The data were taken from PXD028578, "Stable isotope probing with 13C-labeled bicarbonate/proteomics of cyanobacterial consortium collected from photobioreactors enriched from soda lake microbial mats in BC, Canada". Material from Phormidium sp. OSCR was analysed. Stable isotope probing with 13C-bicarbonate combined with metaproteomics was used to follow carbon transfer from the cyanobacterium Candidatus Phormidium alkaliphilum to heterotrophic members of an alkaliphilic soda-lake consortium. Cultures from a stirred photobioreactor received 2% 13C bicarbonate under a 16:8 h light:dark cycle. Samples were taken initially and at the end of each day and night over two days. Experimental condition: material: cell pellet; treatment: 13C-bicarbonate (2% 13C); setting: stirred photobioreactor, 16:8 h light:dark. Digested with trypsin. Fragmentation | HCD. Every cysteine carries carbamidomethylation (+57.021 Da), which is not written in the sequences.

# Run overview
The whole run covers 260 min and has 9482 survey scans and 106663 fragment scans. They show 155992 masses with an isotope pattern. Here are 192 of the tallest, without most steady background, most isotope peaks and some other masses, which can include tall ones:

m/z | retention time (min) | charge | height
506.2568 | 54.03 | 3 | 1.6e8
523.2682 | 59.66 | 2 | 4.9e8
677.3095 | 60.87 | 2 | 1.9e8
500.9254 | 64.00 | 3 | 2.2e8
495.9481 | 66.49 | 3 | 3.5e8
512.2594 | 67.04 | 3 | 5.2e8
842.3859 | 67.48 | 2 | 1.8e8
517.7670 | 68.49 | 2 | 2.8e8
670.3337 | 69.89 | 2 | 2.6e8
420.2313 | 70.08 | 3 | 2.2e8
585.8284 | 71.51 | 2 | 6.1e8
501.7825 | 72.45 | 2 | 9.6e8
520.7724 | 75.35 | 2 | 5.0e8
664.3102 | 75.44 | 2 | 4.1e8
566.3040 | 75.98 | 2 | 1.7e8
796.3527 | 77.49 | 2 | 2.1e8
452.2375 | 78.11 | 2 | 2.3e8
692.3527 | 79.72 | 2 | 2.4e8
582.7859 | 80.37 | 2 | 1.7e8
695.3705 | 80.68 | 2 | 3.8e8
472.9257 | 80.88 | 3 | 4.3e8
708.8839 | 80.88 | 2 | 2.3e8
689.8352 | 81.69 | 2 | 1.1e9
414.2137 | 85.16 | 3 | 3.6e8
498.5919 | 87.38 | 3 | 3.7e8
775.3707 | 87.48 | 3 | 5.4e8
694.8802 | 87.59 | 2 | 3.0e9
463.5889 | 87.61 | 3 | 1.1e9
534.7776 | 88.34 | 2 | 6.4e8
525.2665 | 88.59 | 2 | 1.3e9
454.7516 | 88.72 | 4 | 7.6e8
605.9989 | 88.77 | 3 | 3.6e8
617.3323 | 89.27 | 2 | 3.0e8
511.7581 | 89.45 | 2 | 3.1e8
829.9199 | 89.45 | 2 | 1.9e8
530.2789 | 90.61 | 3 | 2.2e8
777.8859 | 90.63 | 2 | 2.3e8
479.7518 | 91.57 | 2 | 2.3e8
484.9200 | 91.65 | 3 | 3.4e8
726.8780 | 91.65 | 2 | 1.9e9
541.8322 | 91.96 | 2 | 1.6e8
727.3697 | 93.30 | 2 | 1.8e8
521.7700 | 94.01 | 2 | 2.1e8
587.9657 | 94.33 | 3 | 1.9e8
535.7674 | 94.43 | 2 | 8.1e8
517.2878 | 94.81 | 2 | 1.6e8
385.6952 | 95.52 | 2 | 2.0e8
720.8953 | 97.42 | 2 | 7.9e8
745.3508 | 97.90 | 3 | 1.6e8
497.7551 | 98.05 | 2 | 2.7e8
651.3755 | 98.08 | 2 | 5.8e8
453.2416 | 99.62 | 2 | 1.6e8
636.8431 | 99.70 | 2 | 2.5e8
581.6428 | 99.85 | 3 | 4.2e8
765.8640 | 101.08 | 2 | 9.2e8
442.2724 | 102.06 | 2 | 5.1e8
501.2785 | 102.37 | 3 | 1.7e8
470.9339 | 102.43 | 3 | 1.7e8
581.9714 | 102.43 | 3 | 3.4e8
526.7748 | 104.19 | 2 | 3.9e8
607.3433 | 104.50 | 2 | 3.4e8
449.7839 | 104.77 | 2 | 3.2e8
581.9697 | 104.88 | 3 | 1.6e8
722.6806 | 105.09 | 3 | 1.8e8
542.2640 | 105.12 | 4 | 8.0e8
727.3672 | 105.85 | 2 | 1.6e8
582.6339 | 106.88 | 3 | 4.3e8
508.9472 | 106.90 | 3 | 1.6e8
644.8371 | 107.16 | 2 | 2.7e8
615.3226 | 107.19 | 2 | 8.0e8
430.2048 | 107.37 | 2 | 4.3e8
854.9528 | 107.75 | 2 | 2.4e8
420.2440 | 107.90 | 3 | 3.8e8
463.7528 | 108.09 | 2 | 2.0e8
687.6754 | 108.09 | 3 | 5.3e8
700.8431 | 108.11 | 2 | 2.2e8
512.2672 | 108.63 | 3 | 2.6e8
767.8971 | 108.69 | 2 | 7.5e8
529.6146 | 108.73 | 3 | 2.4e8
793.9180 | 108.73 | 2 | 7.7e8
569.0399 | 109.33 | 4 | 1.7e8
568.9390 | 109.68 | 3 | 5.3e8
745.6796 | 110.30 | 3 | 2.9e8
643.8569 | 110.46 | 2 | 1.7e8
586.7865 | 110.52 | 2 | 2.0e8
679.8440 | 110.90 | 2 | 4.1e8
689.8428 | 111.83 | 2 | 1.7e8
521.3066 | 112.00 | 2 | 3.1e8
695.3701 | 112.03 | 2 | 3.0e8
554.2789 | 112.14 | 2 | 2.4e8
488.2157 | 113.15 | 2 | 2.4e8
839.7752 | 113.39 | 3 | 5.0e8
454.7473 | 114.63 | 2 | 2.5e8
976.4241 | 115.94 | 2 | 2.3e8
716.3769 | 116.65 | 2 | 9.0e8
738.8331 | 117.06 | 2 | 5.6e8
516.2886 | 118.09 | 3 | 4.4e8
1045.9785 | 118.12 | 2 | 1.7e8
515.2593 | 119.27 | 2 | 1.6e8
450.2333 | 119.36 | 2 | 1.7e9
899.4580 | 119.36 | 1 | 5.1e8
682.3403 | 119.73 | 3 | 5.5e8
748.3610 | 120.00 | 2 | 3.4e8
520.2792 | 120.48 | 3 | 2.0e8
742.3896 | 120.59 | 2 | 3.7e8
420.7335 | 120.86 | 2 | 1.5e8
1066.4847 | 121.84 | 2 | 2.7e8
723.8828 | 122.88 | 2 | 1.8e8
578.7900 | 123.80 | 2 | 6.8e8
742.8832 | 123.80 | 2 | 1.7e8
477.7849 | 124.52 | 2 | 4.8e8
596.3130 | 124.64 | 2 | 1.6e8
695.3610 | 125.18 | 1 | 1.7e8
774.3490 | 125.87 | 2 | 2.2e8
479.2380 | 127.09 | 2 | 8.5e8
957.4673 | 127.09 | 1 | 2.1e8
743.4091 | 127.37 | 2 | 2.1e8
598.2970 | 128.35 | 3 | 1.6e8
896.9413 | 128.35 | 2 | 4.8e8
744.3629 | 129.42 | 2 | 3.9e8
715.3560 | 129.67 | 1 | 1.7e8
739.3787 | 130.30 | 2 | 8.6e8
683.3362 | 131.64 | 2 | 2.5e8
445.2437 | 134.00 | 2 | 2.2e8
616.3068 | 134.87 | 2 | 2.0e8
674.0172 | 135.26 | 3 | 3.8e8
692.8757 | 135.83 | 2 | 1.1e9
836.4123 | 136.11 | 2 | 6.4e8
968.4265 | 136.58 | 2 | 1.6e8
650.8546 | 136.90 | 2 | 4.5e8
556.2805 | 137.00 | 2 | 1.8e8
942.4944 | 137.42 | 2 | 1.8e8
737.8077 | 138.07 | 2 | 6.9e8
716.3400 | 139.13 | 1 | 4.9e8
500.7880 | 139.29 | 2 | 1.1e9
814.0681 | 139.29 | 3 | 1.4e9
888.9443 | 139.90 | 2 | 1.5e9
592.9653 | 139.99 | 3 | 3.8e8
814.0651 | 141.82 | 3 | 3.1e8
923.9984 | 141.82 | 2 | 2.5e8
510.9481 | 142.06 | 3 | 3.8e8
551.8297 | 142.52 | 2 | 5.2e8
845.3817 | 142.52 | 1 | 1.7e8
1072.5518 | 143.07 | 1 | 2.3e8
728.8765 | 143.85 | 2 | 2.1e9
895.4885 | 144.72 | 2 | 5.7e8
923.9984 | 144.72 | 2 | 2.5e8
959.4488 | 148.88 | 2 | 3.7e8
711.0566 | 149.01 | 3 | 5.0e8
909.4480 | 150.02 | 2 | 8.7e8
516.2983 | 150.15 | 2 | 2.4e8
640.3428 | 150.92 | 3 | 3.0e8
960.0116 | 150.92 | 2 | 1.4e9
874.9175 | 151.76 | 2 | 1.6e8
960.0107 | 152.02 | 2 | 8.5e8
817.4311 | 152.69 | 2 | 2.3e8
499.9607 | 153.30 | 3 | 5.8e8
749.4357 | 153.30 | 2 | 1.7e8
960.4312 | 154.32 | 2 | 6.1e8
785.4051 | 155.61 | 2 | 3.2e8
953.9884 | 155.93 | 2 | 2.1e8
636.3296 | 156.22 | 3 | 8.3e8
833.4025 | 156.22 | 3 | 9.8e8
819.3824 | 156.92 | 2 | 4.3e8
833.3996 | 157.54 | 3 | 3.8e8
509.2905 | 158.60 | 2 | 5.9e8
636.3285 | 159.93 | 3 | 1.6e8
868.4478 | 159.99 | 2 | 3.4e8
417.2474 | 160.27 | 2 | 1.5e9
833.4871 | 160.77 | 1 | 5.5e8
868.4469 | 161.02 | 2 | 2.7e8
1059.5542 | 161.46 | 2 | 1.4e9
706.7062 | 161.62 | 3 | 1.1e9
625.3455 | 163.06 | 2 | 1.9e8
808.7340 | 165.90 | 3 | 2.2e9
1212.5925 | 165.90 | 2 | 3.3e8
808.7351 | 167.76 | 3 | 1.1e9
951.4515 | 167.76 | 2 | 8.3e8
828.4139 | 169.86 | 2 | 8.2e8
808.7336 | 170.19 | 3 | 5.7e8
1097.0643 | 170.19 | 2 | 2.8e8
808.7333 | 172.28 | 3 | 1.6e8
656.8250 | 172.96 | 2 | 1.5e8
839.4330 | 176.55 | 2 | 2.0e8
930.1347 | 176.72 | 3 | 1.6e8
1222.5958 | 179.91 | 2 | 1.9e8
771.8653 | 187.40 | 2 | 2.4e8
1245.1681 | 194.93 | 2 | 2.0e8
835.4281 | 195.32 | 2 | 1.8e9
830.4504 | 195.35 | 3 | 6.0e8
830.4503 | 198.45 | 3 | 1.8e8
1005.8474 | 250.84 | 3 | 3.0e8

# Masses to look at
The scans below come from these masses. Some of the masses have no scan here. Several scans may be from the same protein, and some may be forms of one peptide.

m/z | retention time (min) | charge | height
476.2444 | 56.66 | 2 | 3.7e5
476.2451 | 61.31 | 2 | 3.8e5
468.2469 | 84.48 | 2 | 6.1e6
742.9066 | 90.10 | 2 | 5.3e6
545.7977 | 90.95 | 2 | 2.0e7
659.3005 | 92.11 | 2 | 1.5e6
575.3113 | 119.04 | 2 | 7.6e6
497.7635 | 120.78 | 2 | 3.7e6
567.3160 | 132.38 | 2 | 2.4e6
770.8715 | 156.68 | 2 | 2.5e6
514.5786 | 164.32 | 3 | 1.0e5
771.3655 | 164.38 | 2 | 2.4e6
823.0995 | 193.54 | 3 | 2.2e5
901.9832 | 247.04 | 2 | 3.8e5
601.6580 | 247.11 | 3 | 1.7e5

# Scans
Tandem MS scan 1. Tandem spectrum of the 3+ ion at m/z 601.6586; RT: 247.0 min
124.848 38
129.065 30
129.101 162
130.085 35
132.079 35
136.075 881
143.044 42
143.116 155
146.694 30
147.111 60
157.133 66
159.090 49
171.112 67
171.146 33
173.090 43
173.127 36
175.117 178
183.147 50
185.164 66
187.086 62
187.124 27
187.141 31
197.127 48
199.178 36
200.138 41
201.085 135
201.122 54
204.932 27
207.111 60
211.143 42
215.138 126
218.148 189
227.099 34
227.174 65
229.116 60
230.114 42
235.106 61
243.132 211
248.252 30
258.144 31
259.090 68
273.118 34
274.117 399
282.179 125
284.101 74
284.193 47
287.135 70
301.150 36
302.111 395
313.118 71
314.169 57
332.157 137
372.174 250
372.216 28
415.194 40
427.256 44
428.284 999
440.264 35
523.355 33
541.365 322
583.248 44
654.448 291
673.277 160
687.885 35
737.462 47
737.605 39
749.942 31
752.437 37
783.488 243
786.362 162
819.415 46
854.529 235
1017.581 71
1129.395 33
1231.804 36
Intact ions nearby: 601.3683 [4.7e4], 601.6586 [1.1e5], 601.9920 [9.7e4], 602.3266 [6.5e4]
Call: DWIEELYAEILPLAK (secure, 99%)
Annotation: 129.10 -> y1-H2O, 130.09 -> y1-NH3, 136.08 -> Y immonium, 147.11 -> y1, 159.09 -> W immonium, 173.09 -> internal AE-CO, 183.15 -> internal LP-CO, 199.18 -> internal IL-CO, 200.14 -> y2-H2O, 201.09 -> internal AE, 201.12 -> y2-NH3, 207.11 -> internal YA-CO, 211.14 -> internal LP, 215.14 -> internal IE-CO, 218.15 -> y2, 227.17 -> internal IL, 235.11 -> internal YA, 243.13 -> internal IE, 259.09 -> internal EE, 274.12 -> a2, 282.18 -> internal PLA, 284.10 -> b2-H2O, 302.11 -> b2, 314.17 -> internal AEI, 372.17 -> internal IEE, 415.19 -> b3, 428.28 -> y4, 541.37 -> y5, 654.45 -> y6, 673.28 -> b5, 783.49 -> y7, 786.36 -> b6, 854.53 -> y8, 1017.58 -> y9

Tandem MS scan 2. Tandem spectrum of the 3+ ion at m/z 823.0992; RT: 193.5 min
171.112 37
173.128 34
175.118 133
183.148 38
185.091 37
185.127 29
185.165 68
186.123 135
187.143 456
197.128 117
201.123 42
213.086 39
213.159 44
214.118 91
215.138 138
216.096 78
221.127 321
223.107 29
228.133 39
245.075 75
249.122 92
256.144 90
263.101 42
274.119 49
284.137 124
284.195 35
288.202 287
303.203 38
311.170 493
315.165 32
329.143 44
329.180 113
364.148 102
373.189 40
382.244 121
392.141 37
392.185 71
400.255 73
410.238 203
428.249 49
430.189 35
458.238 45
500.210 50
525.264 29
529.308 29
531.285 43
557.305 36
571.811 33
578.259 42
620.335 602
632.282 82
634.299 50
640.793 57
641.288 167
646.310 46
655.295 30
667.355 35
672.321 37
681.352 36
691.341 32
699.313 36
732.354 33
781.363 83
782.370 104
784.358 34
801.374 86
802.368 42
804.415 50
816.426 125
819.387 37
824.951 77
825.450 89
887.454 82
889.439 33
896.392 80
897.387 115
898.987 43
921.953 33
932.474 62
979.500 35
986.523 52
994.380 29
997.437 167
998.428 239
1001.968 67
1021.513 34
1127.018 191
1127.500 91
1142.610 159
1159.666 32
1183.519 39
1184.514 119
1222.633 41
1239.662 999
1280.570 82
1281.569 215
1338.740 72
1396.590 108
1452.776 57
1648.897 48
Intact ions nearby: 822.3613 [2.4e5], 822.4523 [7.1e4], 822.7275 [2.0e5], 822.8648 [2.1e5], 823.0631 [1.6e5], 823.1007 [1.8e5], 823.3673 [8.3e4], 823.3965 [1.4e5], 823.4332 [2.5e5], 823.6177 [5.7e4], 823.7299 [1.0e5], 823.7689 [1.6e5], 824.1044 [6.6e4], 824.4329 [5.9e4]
Call: ITNVDEFPVNVPPIQHMLFTR (secure, 99%)
Annotation: 175.12 -> y1, 186.12 -> internal NV-CO, 187.14 -> a2, 197.13 -> b2-H2O, 214.12 -> internal NV, 215.14 -> b2, 216.10 -> internal TN, 221.13 -> internal FT-CO, 245.08 -> internal DE, 249.12 -> internal FT, 311.17 -> b3-H2O, 315.17 -> internal TNV, 329.14 -> internal NVD, 329.18 -> b3, 400.26 -> a4, 410.24 -> b4-H2O, 428.25 -> b4, 430.19 -> internal TNVD, 458.24 -> internal FPVN, 525.26 -> b5-H2O, 571.81 -> y9^2, 620.34 -> y10^2, 655.30 -> b6-NH3, 667.36 -> y5, 672.32 -> b6, 801.37 -> b7-H2O, 802.37 -> b7-NH3, 804.42 -> y6, 819.39 -> b7, 824.95 -> y14^2, 825.45 -> y14^2 iso1, 932.47 -> y7, 1142.61 -> y9, 1222.63 -> y10-NH3, 1239.66 -> y10, 1338.74 -> y11, 1452.78 -> y12, 1648.90 -> y14

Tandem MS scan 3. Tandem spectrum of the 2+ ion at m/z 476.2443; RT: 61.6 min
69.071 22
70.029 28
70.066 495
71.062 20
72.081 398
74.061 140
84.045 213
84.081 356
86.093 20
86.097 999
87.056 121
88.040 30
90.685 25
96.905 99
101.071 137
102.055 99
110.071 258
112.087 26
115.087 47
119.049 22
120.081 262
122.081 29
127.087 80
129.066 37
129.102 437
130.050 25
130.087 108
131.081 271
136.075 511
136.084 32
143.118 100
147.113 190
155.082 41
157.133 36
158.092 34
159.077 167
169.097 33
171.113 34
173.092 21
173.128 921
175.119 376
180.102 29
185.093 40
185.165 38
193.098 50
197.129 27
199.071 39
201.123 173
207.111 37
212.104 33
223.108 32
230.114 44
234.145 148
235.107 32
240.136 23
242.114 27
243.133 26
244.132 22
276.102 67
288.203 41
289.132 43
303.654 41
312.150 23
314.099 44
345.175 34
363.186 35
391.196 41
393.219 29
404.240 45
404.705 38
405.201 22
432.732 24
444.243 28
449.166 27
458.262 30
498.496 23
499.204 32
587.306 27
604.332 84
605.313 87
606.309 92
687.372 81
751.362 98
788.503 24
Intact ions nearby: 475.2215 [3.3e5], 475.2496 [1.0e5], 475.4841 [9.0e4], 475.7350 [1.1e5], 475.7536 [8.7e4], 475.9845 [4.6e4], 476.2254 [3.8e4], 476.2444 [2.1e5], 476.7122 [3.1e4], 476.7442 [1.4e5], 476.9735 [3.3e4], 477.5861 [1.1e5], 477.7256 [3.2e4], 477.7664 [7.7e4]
Call: SLM[Oxidation]QLESK (secure, 99%)
Annotation: 84.05 -> E-H2O immonium, 84.08 -> K-NH3 immonium, 86.10 -> L/I immonium, 101.07 -> Q immonium, 102.06 -> E immonium, 129.10 -> y1-H2O, 130.09 -> y1-NH3, 147.11 -> y1, 173.13 -> a2, 201.12 -> b2, 234.15 -> y2, 345.18 -> y3-H2O, 363.19 -> y3, 432.73 -> y7^2, 444.24 -> prec-CH4SO^2, 458.26 -> y4-H2O, 587.31 -> y5-NH3, 604.33 -> y5, 687.37 -> y6-CH4SO, 751.36 -> y6

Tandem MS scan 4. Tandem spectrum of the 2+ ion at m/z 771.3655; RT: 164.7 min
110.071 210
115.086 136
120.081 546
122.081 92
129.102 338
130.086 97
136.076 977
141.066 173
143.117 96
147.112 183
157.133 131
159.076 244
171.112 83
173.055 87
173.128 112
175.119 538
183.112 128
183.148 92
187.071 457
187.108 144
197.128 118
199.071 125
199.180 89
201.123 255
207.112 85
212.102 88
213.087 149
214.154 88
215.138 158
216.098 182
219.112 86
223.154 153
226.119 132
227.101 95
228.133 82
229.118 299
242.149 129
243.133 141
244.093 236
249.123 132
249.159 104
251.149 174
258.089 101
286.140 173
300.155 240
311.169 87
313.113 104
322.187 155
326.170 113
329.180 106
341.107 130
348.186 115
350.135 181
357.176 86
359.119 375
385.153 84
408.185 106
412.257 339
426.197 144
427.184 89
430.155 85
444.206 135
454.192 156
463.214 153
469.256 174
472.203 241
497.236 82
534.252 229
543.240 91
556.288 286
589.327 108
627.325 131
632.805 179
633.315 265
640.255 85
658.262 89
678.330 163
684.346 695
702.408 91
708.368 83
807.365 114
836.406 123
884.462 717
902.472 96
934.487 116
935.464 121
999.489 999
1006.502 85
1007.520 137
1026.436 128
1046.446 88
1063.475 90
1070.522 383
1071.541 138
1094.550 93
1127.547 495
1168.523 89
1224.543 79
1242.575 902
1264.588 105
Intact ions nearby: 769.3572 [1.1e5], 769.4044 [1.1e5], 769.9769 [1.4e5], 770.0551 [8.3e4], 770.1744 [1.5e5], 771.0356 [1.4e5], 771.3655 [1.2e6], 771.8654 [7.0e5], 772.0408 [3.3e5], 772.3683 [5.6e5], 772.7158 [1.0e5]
Call: ADLN[Deamidated]GADLSGASFFR (secure, 99%)
Annotation: 120.08 -> F immonium, 159.08 -> a2, 173.06 -> internal N[Deamidated]G, 173.13 -> internal LS-CO, 175.12 -> y1, 183.11 -> internal LS-H2O, 187.07 -> b2, 201.12 -> internal LS, 216.10 -> internal SGA, 229.12 -> internal DL, 244.09 -> internal N[Deamidated]GA, 286.14 -> internal LN[Deamidated]G, 300.16 -> b3, 322.19 -> y2, 329.18 -> internal LSGA, 357.18 -> internal LN[Deamidated]GA, 359.12 -> internal N[Deamidated]GAD, 444.21 -> a5, 454.19 -> b5-H2O, 469.26 -> y3, 472.20 -> b5, 543.24 -> b6, 556.29 -> y4, 627.33 -> y5, 640.26 -> b7-H2O, 658.26 -> b7, 678.33 -> y13^2, 684.35 -> y6, 884.46 -> y8, 999.49 -> y9, 1070.52 -> y10, 1127.55 -> y11, 1242.58 -> y12

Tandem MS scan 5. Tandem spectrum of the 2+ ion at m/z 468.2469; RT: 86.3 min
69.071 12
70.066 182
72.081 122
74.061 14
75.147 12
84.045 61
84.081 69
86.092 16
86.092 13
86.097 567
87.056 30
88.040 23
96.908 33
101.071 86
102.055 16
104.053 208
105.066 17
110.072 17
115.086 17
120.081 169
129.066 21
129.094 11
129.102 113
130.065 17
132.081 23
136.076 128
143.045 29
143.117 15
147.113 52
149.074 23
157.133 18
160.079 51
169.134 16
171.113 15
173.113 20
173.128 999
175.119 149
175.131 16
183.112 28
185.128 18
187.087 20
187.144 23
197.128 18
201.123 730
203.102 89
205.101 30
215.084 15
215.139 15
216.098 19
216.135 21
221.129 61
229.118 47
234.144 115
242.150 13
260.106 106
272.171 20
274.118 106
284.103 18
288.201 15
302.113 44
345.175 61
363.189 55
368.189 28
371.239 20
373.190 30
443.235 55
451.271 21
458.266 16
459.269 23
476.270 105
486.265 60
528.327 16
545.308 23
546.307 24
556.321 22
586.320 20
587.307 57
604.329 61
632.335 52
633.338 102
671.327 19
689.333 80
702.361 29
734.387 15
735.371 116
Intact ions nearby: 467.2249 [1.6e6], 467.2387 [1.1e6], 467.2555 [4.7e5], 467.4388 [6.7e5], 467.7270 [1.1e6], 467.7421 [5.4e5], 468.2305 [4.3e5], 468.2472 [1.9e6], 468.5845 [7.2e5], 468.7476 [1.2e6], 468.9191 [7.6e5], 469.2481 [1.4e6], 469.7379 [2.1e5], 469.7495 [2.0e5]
Compared with scan 3, this peptide measures about 15.99 Da lighter. The peaks in common include scan 3's b2, y1, y2, y3 and y5. Moved by the same mass: scan 3's y6 to 735.37.
Call: SLMQLESK (secure, 99%)
Annotation: 84.05 -> E-H2O immonium, 84.08 -> K-NH3 immonium, 86.10 -> L/I immonium, 101.07 -> Q immonium, 102.06 -> E immonium, 104.05 -> M immonium, 129.10 -> y1-H2O, 147.11 -> y1, 173.13 -> a2, 183.11 -> b2-H2O, 201.12 -> b2, 216.14 -> y2-H2O, 234.14 -> y2, 242.15 -> internal QL, 260.11 -> internal MQ, 345.18 -> y3-H2O, 363.19 -> y3, 368.19 -> y6^2, 373.19 -> internal LMQ, 458.27 -> y4-H2O, 476.27 -> y4, 586.32 -> y5-H2O, 587.31 -> y5-NH3, 604.33 -> y5, 735.37 -> y6

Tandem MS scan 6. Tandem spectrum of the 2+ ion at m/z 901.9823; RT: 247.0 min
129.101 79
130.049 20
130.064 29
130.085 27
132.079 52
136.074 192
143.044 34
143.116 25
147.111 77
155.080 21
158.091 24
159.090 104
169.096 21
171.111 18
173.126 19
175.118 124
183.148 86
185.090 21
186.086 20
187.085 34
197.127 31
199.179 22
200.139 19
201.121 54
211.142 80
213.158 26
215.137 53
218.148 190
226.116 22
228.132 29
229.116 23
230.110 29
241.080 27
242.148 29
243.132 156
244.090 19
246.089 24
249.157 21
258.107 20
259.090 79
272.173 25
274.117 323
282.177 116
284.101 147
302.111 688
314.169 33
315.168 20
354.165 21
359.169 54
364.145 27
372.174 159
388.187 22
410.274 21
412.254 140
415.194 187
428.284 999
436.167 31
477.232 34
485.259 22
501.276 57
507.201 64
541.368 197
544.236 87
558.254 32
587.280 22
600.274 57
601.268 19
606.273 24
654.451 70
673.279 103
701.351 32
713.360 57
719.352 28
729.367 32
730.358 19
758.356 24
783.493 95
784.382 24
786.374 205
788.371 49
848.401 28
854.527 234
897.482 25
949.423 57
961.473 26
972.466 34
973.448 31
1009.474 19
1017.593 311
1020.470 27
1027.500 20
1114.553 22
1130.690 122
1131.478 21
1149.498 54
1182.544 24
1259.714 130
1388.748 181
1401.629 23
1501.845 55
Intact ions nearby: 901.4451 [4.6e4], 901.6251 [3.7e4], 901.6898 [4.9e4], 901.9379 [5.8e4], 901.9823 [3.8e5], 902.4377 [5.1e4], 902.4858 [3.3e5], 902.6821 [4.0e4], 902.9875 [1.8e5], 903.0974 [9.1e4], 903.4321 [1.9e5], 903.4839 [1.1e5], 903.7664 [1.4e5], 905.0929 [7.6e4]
Same neutral mass as scan 1, in a different charge state and at about the same time. Shared peaks include that scan's y1, y2, y4, y5, y6, y7, y8 and y9.
Call: DWIEELYAEILPLAK (secure, 99%)
Annotation: 129.10 -> y1-H2O, 130.09 -> y1-NH3, 136.07 -> Y immonium, 147.11 -> y1, 159.09 -> W immonium, 183.15 -> internal LP-CO, 200.14 -> y2-H2O, 201.12 -> y2-NH3, 211.14 -> internal LP, 215.14 -> internal IE-CO, 218.15 -> y2, 241.08 -> internal EE-H2O, 243.13 -> internal IE, 259.09 -> internal EE, 274.12 -> a2, 282.18 -> internal PLA, 284.10 -> b2-H2O, 302.11 -> b2, 314.17 -> internal AEI, 354.17 -> internal IEE-H2O, 364.15 -> internal YAE, 372.17 -> internal IEE, 410.27 -> y4-H2O, 415.19 -> b3, 428.28 -> y4, 477.23 -> internal ELYA, 485.26 -> internal IEEL, 541.37 -> y5, 544.24 -> b4, 558.25 -> internal WIEE, 654.45 -> y6, 673.28 -> b5, 783.49 -> y7, 854.53 -> y8, 949.42 -> b7, 1017.59 -> y9, 1020.47 -> b8, 1131.48 -> b9-H2O, 1149.50 -> b9, 1259.71 -> y11, 1388.75 -> y12, 1501.85 -> y13

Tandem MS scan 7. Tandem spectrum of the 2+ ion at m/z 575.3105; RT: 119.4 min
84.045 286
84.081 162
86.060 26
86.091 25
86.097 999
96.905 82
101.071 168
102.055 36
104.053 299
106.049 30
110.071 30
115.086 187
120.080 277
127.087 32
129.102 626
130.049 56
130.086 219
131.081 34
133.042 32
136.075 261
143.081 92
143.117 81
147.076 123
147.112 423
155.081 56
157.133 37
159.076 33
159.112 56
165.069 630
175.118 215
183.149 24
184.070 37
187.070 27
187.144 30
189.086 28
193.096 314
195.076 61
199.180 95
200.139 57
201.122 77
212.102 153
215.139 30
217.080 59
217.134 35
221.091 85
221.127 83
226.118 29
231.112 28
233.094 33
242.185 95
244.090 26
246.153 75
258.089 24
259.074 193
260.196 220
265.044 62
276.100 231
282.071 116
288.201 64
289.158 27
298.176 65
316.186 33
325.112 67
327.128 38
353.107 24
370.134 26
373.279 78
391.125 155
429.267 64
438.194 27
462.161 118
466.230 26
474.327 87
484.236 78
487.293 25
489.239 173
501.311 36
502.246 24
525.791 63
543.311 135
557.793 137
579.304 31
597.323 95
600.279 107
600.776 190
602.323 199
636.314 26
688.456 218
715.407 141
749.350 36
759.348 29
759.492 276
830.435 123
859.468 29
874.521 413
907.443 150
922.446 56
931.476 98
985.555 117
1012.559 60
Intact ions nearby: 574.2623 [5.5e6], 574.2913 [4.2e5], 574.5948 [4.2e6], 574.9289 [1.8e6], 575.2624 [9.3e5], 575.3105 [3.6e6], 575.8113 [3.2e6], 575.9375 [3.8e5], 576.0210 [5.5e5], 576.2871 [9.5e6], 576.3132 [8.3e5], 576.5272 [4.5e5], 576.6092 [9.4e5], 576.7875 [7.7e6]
Call: M[Oxidation]QDAITTLIK (secure, 99%)
Annotation: 84.05 -> Q-NH3 immonium, 84.08 -> K-NH3 immonium, 86.10 -> L/I immonium, 101.07 -> Q immonium, 104.05 -> M immonium, 129.10 -> y1-H2O, 130.09 -> y1-NH3, 147.11 -> y1, 212.10 -> b2-CH4SO, 242.19 -> y2-H2O, 258.09 -> b2-H2O, 259.07 -> b2-NH3, 260.20 -> y2, 276.10 -> b2, 298.18 -> internal ITT-H2O, 316.19 -> internal ITT, 327.13 -> b3-CH4SO, 373.28 -> y3, 391.13 -> b3, 429.27 -> internal ITTL, 462.16 -> b4, 474.33 -> y4, 543.31 -> prec-CH4SO^2, 688.46 -> y6, 759.49 -> y7, 874.52 -> y8, 985.56 -> y9-NH3
Another precursor seems to contribute: GYTDLLNEAR, 2+, precursor 576.29. Ions: 175.12 -> y1, 221.09 -> b2, 246.15 -> y2, 489.24 -> y4, 602.32 -> y5, 715.41 -> y6, 830.44 -> y7, 931.48 -> y8

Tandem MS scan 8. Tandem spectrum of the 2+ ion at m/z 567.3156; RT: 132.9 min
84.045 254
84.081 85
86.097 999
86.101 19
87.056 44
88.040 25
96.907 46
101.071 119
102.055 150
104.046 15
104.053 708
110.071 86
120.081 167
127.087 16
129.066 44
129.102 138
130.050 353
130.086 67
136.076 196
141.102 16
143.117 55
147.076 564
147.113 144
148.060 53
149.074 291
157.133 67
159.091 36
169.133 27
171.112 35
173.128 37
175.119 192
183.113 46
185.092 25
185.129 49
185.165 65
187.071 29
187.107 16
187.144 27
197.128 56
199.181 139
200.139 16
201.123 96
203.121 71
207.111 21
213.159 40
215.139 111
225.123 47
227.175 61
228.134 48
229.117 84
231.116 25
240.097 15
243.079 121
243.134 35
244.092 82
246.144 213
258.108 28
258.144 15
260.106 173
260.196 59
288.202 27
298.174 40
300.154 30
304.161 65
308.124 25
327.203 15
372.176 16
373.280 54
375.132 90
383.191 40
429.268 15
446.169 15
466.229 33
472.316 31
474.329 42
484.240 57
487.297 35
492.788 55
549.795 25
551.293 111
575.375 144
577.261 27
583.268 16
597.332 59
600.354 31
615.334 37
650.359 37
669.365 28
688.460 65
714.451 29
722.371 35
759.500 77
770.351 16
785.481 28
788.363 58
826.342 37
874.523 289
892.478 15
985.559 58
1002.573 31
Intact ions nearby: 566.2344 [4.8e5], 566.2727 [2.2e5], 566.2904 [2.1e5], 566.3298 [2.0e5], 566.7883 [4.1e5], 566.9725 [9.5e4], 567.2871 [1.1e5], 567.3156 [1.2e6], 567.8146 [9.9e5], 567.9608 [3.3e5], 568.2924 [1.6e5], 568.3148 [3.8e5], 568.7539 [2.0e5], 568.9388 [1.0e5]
Relative to scan 7, this peptide measures about 15.99 Da lighter. Shared peaks include that scan's y1, y2, y3, y4, y6, y7 and y8. Shifted by that mass: scan 7's b2 to 260.11, b3 to 375.13, b4 to 446.17.
Call: MQDAITTLIK (secure, 99%)
Annotation: 84.05 -> Q-NH3 immonium, 84.08 -> K-NH3 immonium, 86.10 -> L/I immonium, 88.04 -> D immonium, 101.07 -> Q immonium, 104.05 -> M immonium, 129.10 -> y1-H2O, 130.09 -> y1-NH3, 147.11 -> y1, 243.08 -> b2-NH3, 260.11 -> b2, 260.20 -> y2, 300.15 -> internal DAI, 373.28 -> y3, 375.13 -> b3, 429.27 -> internal ITTL, 446.17 -> b4, 474.33 -> y4, 492.79 -> y9-H2O^2, 575.38 -> y5, 688.46 -> y6, 759.50 -> y7, 874.52 -> y8, 985.56 -> y9-NH3, 1002.57 -> y9

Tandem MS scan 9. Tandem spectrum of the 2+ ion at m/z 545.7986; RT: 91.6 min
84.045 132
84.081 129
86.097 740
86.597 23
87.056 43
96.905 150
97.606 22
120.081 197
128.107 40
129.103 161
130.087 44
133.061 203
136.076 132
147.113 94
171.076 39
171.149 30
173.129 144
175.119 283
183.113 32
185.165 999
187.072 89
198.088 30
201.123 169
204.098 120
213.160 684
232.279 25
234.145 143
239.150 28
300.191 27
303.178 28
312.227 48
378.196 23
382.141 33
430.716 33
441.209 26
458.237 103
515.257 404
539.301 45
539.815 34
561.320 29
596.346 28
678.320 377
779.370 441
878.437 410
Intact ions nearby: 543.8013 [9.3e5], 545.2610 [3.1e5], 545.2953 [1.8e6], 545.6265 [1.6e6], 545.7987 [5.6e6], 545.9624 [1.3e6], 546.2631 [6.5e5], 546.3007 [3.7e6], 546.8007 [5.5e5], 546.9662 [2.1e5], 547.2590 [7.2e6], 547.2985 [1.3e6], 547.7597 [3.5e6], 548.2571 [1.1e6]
Call: LVVTYGPADR (probable, 95%)
Annotation: 86.10 -> L/I immonium, 136.08 -> Y immonium, 173.13 -> internal VT-CO, 175.12 -> y1, 183.11 -> internal VT-H2O, 185.17 -> a2, 187.07 -> internal AD, 201.12 -> internal VT, 213.16 -> b2, 300.19 -> internal VVT, 312.23 -> b3, 430.72 -> y8-H2O^2, 441.21 -> y4-NH3, 458.24 -> y4, 515.26 -> y5, 678.32 -> y6, 779.37 -> y7, 878.44 -> y8

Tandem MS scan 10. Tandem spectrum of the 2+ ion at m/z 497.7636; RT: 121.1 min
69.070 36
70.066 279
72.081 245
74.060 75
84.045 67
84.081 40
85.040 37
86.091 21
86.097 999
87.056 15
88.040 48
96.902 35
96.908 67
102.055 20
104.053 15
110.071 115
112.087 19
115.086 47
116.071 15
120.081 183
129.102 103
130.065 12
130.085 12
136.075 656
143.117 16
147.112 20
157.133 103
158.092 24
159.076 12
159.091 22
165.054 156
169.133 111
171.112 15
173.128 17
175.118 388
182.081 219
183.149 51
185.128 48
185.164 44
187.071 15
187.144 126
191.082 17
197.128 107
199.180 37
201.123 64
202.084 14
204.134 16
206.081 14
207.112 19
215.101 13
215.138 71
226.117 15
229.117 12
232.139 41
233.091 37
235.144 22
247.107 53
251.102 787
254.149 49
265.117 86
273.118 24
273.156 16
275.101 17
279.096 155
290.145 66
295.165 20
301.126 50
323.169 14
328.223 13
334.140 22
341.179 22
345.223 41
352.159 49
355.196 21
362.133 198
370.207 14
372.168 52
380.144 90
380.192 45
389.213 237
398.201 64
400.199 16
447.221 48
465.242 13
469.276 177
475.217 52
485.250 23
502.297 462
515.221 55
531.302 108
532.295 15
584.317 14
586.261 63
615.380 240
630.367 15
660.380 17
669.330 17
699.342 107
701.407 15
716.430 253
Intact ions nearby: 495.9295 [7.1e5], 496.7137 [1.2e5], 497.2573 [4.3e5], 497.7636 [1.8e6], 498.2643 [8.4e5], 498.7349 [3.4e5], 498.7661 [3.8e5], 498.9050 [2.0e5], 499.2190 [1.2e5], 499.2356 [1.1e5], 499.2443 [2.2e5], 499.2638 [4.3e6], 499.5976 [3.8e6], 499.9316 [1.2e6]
Call: DYTLIVDR (secure, 99%)
Annotation: 72.08 -> V immonium, 74.06 -> T immonium, 86.10 -> L/I immonium, 88.04 -> a1, 112.09 -> R-NH3 immonium, 136.08 -> Y immonium, 158.09 -> y1-NH3, 175.12 -> y1, 187.14 -> internal TL-CO, 197.13 -> internal TL-H2O, 215.10 -> internal VD, 215.14 -> internal TL, 247.11 -> internal YT-H2O, 251.10 -> a2, 265.12 -> internal YT, 273.12 -> y2-NH3, 279.10 -> b2, 290.15 -> y2, 328.22 -> internal TLI, 362.13 -> b3-H2O, 380.14 -> b3, 389.21 -> y3, 475.22 -> b4-H2O, 502.30 -> y4, 615.38 -> y5, 716.43 -> y6

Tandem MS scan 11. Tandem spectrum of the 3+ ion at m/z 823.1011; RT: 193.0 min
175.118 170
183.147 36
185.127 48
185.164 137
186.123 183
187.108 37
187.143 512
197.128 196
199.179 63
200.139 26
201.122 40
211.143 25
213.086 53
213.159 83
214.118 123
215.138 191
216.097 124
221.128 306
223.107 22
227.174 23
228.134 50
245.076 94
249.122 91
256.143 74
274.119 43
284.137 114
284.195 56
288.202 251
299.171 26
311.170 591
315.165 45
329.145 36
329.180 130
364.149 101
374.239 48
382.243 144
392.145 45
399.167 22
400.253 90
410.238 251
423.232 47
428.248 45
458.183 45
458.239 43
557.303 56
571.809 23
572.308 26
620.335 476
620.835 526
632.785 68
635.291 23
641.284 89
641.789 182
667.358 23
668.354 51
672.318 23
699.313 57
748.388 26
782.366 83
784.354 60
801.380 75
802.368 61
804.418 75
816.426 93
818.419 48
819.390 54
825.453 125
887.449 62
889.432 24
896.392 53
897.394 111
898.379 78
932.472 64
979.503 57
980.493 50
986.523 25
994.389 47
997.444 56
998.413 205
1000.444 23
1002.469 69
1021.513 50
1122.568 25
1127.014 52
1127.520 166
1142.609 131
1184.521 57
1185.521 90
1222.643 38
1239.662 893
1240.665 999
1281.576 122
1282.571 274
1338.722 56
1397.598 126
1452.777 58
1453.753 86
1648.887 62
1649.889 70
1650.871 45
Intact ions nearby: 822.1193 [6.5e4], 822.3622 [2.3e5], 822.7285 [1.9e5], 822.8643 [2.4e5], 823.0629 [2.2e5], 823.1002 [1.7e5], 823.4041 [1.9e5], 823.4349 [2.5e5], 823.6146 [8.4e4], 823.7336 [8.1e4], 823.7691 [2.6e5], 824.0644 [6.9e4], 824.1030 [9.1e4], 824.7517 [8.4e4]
The same precursor as scan 2. The peaks in common include that scan's y7, y9, y9^2, y10, y10^2, y11, y12 and y14.
Call: ITNVDEFPVNVPPIQHMLFTR (secure, 99%)
Annotation: 175.12 -> y1, 187.14 -> a2, 197.13 -> b2-H2O, 215.14 -> b2, 311.17 -> b3-H2O, 315.17 -> internal TNV, 329.15 -> internal NVD, 329.18 -> b3, 392.15 -> internal DEF, 400.25 -> a4, 410.24 -> b4-H2O, 423.23 -> y3, 428.25 -> b4, 458.18 -> internal NVDE, 458.24 -> internal FPVN, 571.81 -> y9^2, 572.31 -> y9^2 iso1, 620.34 -> y10^2, 620.84 -> y10^2 iso1, 667.36 -> y5, 672.32 -> b6, 801.38 -> b7-H2O, 802.37 -> b7-NH3, 804.42 -> y6, 819.39 -> b7, 932.47 -> y7, 1142.61 -> y9, 1222.64 -> y10-NH3, 1239.66 -> y10, 1240.67 -> y10 iso1, 1338.72 -> y11, 1452.78 -> y12, 1648.89 -> y14, 1649.89 -> y14 iso1

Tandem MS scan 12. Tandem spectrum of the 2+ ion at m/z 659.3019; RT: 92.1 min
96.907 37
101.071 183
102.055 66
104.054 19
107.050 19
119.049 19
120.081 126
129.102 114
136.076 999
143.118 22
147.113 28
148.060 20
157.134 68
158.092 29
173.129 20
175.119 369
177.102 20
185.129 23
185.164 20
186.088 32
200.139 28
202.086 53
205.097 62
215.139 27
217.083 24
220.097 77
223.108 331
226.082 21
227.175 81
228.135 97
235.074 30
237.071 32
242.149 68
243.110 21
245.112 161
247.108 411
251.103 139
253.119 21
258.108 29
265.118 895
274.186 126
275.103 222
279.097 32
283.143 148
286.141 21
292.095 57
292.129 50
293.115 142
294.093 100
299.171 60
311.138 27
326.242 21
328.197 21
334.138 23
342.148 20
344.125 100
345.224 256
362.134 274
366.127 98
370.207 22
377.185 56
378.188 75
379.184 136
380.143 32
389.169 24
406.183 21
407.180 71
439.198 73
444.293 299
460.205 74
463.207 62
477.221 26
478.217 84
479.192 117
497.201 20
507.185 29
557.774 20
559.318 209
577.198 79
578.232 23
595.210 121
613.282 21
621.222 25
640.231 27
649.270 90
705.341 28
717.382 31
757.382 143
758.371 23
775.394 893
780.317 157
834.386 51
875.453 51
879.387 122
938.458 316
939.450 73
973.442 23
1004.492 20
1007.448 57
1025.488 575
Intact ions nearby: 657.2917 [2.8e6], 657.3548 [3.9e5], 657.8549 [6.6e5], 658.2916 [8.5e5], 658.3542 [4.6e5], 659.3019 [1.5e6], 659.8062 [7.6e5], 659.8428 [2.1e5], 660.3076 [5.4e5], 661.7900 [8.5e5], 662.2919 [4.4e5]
Call: EYSYDTDVAVR (secure, 99%)
Annotation: 102.06 -> a1, 136.08 -> Y immonium, 158.09 -> y1-NH3, 175.12 -> y1, 217.08 -> internal DT, 223.11 -> internal YS-CO, 251.10 -> internal YS, 265.12 -> a2, 274.19 -> y2, 275.10 -> b2-H2O, 279.10 -> internal YD, 286.14 -> internal DVA, 293.12 -> b2, 328.20 -> y3-NH3, 345.22 -> y3, 362.13 -> b3-H2O, 366.13 -> internal SYD, 380.14 -> b3, 444.29 -> y4, 559.32 -> y5, 640.23 -> b5-H2O, 757.38 -> y7-H2O, 758.37 -> y7-NH3, 775.39 -> y7, 938.46 -> y8, 1025.49 -> y9

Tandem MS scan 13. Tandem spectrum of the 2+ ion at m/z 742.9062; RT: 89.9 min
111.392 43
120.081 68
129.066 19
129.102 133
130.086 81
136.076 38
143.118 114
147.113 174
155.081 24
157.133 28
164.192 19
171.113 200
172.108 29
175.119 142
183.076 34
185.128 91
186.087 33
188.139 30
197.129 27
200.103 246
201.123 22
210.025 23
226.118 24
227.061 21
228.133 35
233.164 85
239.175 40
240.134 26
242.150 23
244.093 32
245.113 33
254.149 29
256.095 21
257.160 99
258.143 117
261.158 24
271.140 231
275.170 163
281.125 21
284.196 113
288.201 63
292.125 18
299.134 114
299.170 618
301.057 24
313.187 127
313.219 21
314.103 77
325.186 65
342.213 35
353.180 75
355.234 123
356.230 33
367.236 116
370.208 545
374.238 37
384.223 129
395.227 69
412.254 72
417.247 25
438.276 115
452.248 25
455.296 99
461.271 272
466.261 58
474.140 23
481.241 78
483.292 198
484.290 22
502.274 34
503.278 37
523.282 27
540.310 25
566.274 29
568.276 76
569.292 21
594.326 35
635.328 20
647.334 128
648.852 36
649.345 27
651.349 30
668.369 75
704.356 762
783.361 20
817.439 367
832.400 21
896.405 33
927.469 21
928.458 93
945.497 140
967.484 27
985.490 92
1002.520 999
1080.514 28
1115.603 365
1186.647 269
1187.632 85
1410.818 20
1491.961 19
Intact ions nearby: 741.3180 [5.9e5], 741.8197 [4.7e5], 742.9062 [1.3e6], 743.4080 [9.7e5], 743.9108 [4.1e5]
Call: VAQALGQIGGESVQK (secure, 99%)
Annotation: 129.10 -> y1-H2O, 130.09 -> y1-NH3, 143.12 -> a2, 147.11 -> y1, 157.13 -> internal AL-CO, 171.11 -> b2, 172.11 -> internal AQ-CO, 185.13 -> internal AL, 186.09 -> internal GQ, 200.10 -> internal AQ, 228.13 -> internal VQ, 242.15 -> internal QI, 244.09 -> internal GGE, 257.16 -> y2-H2O, 258.14 -> y2-NH3, 271.14 -> internal AQA, 275.17 -> y2, 299.17 -> b3, 313.19 -> internal QAL, 342.21 -> a4, 353.18 -> b4-NH3, 356.23 -> y3-H2O, 370.21 -> b4, 374.24 -> y3, 384.22 -> internal AQAL, 412.25 -> internal LGQI, 455.30 -> a5, 461.27 -> y4, 466.26 -> b5-NH3, 483.29 -> b5, 523.28 -> b6-NH3, 540.31 -> b6, 647.33 -> y6, 648.85 -> y13-H2O^2, 649.35 -> y13-NH3^2, 651.35 -> b7-NH3, 668.37 -> b7, 704.36 -> y7, 817.44 -> y8, 945.50 -> y9, 985.49 -> y10-NH3, 1002.52 -> y10, 1115.60 -> y11, 1186.65 -> y12

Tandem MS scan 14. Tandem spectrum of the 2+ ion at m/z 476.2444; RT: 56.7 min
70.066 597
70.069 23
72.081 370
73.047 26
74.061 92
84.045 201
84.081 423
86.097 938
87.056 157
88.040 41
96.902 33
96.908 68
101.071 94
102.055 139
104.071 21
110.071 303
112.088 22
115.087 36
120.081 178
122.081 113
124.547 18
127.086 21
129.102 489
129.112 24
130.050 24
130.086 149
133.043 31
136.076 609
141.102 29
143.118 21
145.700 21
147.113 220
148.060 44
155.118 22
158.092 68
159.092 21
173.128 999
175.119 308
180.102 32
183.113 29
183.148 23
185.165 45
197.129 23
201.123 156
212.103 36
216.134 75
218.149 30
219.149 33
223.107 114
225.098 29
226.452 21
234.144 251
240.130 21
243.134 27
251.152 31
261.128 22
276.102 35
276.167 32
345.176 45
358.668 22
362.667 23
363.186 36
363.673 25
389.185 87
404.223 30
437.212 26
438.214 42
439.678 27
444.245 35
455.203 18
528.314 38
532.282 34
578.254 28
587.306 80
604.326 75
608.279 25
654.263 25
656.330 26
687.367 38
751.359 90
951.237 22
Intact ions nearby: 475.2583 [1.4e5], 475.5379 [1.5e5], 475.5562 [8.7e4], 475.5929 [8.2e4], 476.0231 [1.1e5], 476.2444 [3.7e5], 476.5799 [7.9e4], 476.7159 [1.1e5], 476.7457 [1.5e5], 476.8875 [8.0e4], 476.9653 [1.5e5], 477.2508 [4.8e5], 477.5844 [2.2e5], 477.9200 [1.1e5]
The same precursor as scan 3, but 5 min earlier. The peaks in common include scan 3's b2, y1, y2, y3, y5 and y6.
Call: SLM[Oxidation]QLESK (secure, 98%)
Annotation: 84.05 -> E-H2O immonium, 84.08 -> K-NH3 immonium, 86.10 -> L/I immonium, 101.07 -> Q immonium, 102.06 -> E immonium, 129.10 -> y1-H2O, 130.09 -> y1-NH3, 147.11 -> y1, 173.13 -> a2, 183.11 -> b2-H2O, 201.12 -> b2, 216.13 -> y2-H2O, 234.14 -> y2, 345.18 -> y3-H2O, 363.19 -> y3, 389.19 -> internal LM[Oxidation]Q, 444.25 -> prec-CH4SO^2, 587.31 -> y5-NH3, 604.33 -> y5, 687.37 -> y6-CH4SO, 751.36 -> y6

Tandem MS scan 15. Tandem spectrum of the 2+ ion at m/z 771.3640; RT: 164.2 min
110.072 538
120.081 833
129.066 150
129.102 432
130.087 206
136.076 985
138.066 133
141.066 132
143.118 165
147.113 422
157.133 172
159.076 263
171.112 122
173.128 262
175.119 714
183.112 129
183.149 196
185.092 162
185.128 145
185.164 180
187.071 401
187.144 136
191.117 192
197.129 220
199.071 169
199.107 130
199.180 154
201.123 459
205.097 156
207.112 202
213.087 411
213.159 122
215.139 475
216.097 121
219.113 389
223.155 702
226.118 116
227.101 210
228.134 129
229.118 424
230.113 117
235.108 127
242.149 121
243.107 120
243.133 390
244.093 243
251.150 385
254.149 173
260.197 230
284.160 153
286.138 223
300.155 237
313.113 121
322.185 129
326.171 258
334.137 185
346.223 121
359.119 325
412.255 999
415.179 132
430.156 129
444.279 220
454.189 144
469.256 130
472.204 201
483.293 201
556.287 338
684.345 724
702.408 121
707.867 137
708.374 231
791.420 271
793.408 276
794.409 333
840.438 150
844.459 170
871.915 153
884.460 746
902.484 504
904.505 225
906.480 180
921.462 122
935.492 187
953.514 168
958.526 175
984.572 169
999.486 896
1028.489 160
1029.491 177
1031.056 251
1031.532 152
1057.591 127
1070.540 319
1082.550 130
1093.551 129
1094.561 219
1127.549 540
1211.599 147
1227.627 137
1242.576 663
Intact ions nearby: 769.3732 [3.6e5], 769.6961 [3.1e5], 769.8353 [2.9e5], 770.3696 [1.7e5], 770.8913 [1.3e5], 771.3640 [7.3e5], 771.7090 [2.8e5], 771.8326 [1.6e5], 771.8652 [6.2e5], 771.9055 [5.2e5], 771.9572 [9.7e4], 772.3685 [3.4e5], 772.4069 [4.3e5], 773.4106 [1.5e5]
The same precursor as scan 4. Shared peaks include scan 4's y2, y3, y4, y6, y8, y9, y11 and y12.
Call: ADLN[Deamidated]GADLSGASFFR (secure, 99%)
Annotation: 120.08 -> F immonium, 159.08 -> a2, 175.12 -> y1, 187.07 -> b2, 216.10 -> internal SGA, 244.09 -> internal N[Deamidated]GA, 286.14 -> internal LN[Deamidated]G, 300.16 -> b3, 322.19 -> y2, 359.12 -> internal N[Deamidated]GAD, 415.18 -> b4, 454.19 -> b5-H2O, 469.26 -> y3, 472.20 -> b5, 556.29 -> y4, 684.35 -> y6, 884.46 -> y8, 999.49 -> y9, 1127.55 -> y11, 1242.58 -> y12

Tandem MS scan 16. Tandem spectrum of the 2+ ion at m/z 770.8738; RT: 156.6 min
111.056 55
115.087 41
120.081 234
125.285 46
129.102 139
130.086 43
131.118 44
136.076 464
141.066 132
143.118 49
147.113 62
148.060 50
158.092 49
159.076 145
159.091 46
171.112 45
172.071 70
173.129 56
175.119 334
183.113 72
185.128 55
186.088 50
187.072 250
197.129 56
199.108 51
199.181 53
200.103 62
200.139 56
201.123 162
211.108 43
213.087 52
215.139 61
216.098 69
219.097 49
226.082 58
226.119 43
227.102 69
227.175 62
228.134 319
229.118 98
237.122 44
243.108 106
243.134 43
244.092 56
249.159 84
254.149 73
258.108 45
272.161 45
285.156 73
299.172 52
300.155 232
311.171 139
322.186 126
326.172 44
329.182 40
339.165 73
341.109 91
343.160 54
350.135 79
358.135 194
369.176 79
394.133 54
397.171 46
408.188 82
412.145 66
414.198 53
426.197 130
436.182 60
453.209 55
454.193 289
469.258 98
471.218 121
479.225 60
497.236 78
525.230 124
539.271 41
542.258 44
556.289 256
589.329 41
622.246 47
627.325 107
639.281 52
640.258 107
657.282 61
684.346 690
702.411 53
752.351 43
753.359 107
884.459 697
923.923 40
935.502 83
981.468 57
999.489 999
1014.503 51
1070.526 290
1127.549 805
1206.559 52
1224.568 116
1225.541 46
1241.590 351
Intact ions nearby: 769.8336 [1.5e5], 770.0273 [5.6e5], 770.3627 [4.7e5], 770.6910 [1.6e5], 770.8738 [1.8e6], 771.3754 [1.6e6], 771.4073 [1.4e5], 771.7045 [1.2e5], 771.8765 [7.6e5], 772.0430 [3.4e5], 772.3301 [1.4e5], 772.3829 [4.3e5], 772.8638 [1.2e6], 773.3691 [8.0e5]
Against scan 15, the neutral mass is about 0.98 Da lighter. Recurring here: scan 15's y1, y2, y3, y4, y6, y8, y9 and y11. Shifted by that mass: that scan's b4 to 414.20, b5 to 471.22, y12 to 1241.59.
Call: ADLNGADLSGASFFR (secure, 99%)
Annotation: 120.08 -> F immonium, 158.09 -> y1-NH3, 159.08 -> a2, 172.07 -> internal NG, 173.13 -> internal LS-CO, 175.12 -> y1, 183.11 -> internal LS-H2O, 187.07 -> b2, 200.14 -> internal LN-CO, 201.12 -> internal LS, 216.10 -> internal SGA, 228.13 -> internal LN, 229.12 -> internal DL, 243.11 -> internal NGA, 244.09 -> internal GAD, 272.16 -> a3, 285.16 -> internal LNG, 300.16 -> b3, 322.19 -> y2, 329.18 -> internal LSGA, 343.16 -> internal DLN, 358.14 -> internal NGAD, 397.17 -> b4-NH3, 414.20 -> b4, 453.21 -> b5-H2O, 454.19 -> b5-NH3, 469.26 -> y3, 471.22 -> b5, 525.23 -> b6-NH3, 542.26 -> b6, 556.29 -> y4, 627.33 -> y5, 640.26 -> b7-NH3, 657.28 -> b7, 684.35 -> y6, 752.35 -> b8-H2O, 753.36 -> y7-H2O, 884.46 -> y8, 981.47 -> y9-H2O, 999.49 -> y9, 1070.53 -> y10, 1127.55 -> y11, 1224.57 -> y12-NH3, 1241.59 -> y12

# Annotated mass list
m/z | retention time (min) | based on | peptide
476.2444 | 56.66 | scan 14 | SLM[Oxidation]QLESK
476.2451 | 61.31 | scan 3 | SLM[Oxidation]QLESK
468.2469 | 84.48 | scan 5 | SLMQLESK
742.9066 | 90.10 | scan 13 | VAQALGQIGGESVQK
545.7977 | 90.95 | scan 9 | LVVTYGPADR
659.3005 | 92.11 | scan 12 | EYSYDTDVAVR
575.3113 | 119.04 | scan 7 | M[Oxidation]QDAITTLIK
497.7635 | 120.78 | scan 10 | DYTLIVDR
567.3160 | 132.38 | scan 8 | MQDAITTLIK
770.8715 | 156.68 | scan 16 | ADLNGADLSGASFFR
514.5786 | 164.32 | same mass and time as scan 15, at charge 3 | ADLN[Deamidated]GADLSGASFFR
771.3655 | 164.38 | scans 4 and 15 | ADLN[Deamidated]GADLSGASFFR
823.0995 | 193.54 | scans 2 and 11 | ITNVDEFPVNVPPIQHMLFTR
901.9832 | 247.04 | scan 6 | DWIEELYAEILPLAK
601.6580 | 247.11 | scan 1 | DWIEELYAEILPLAK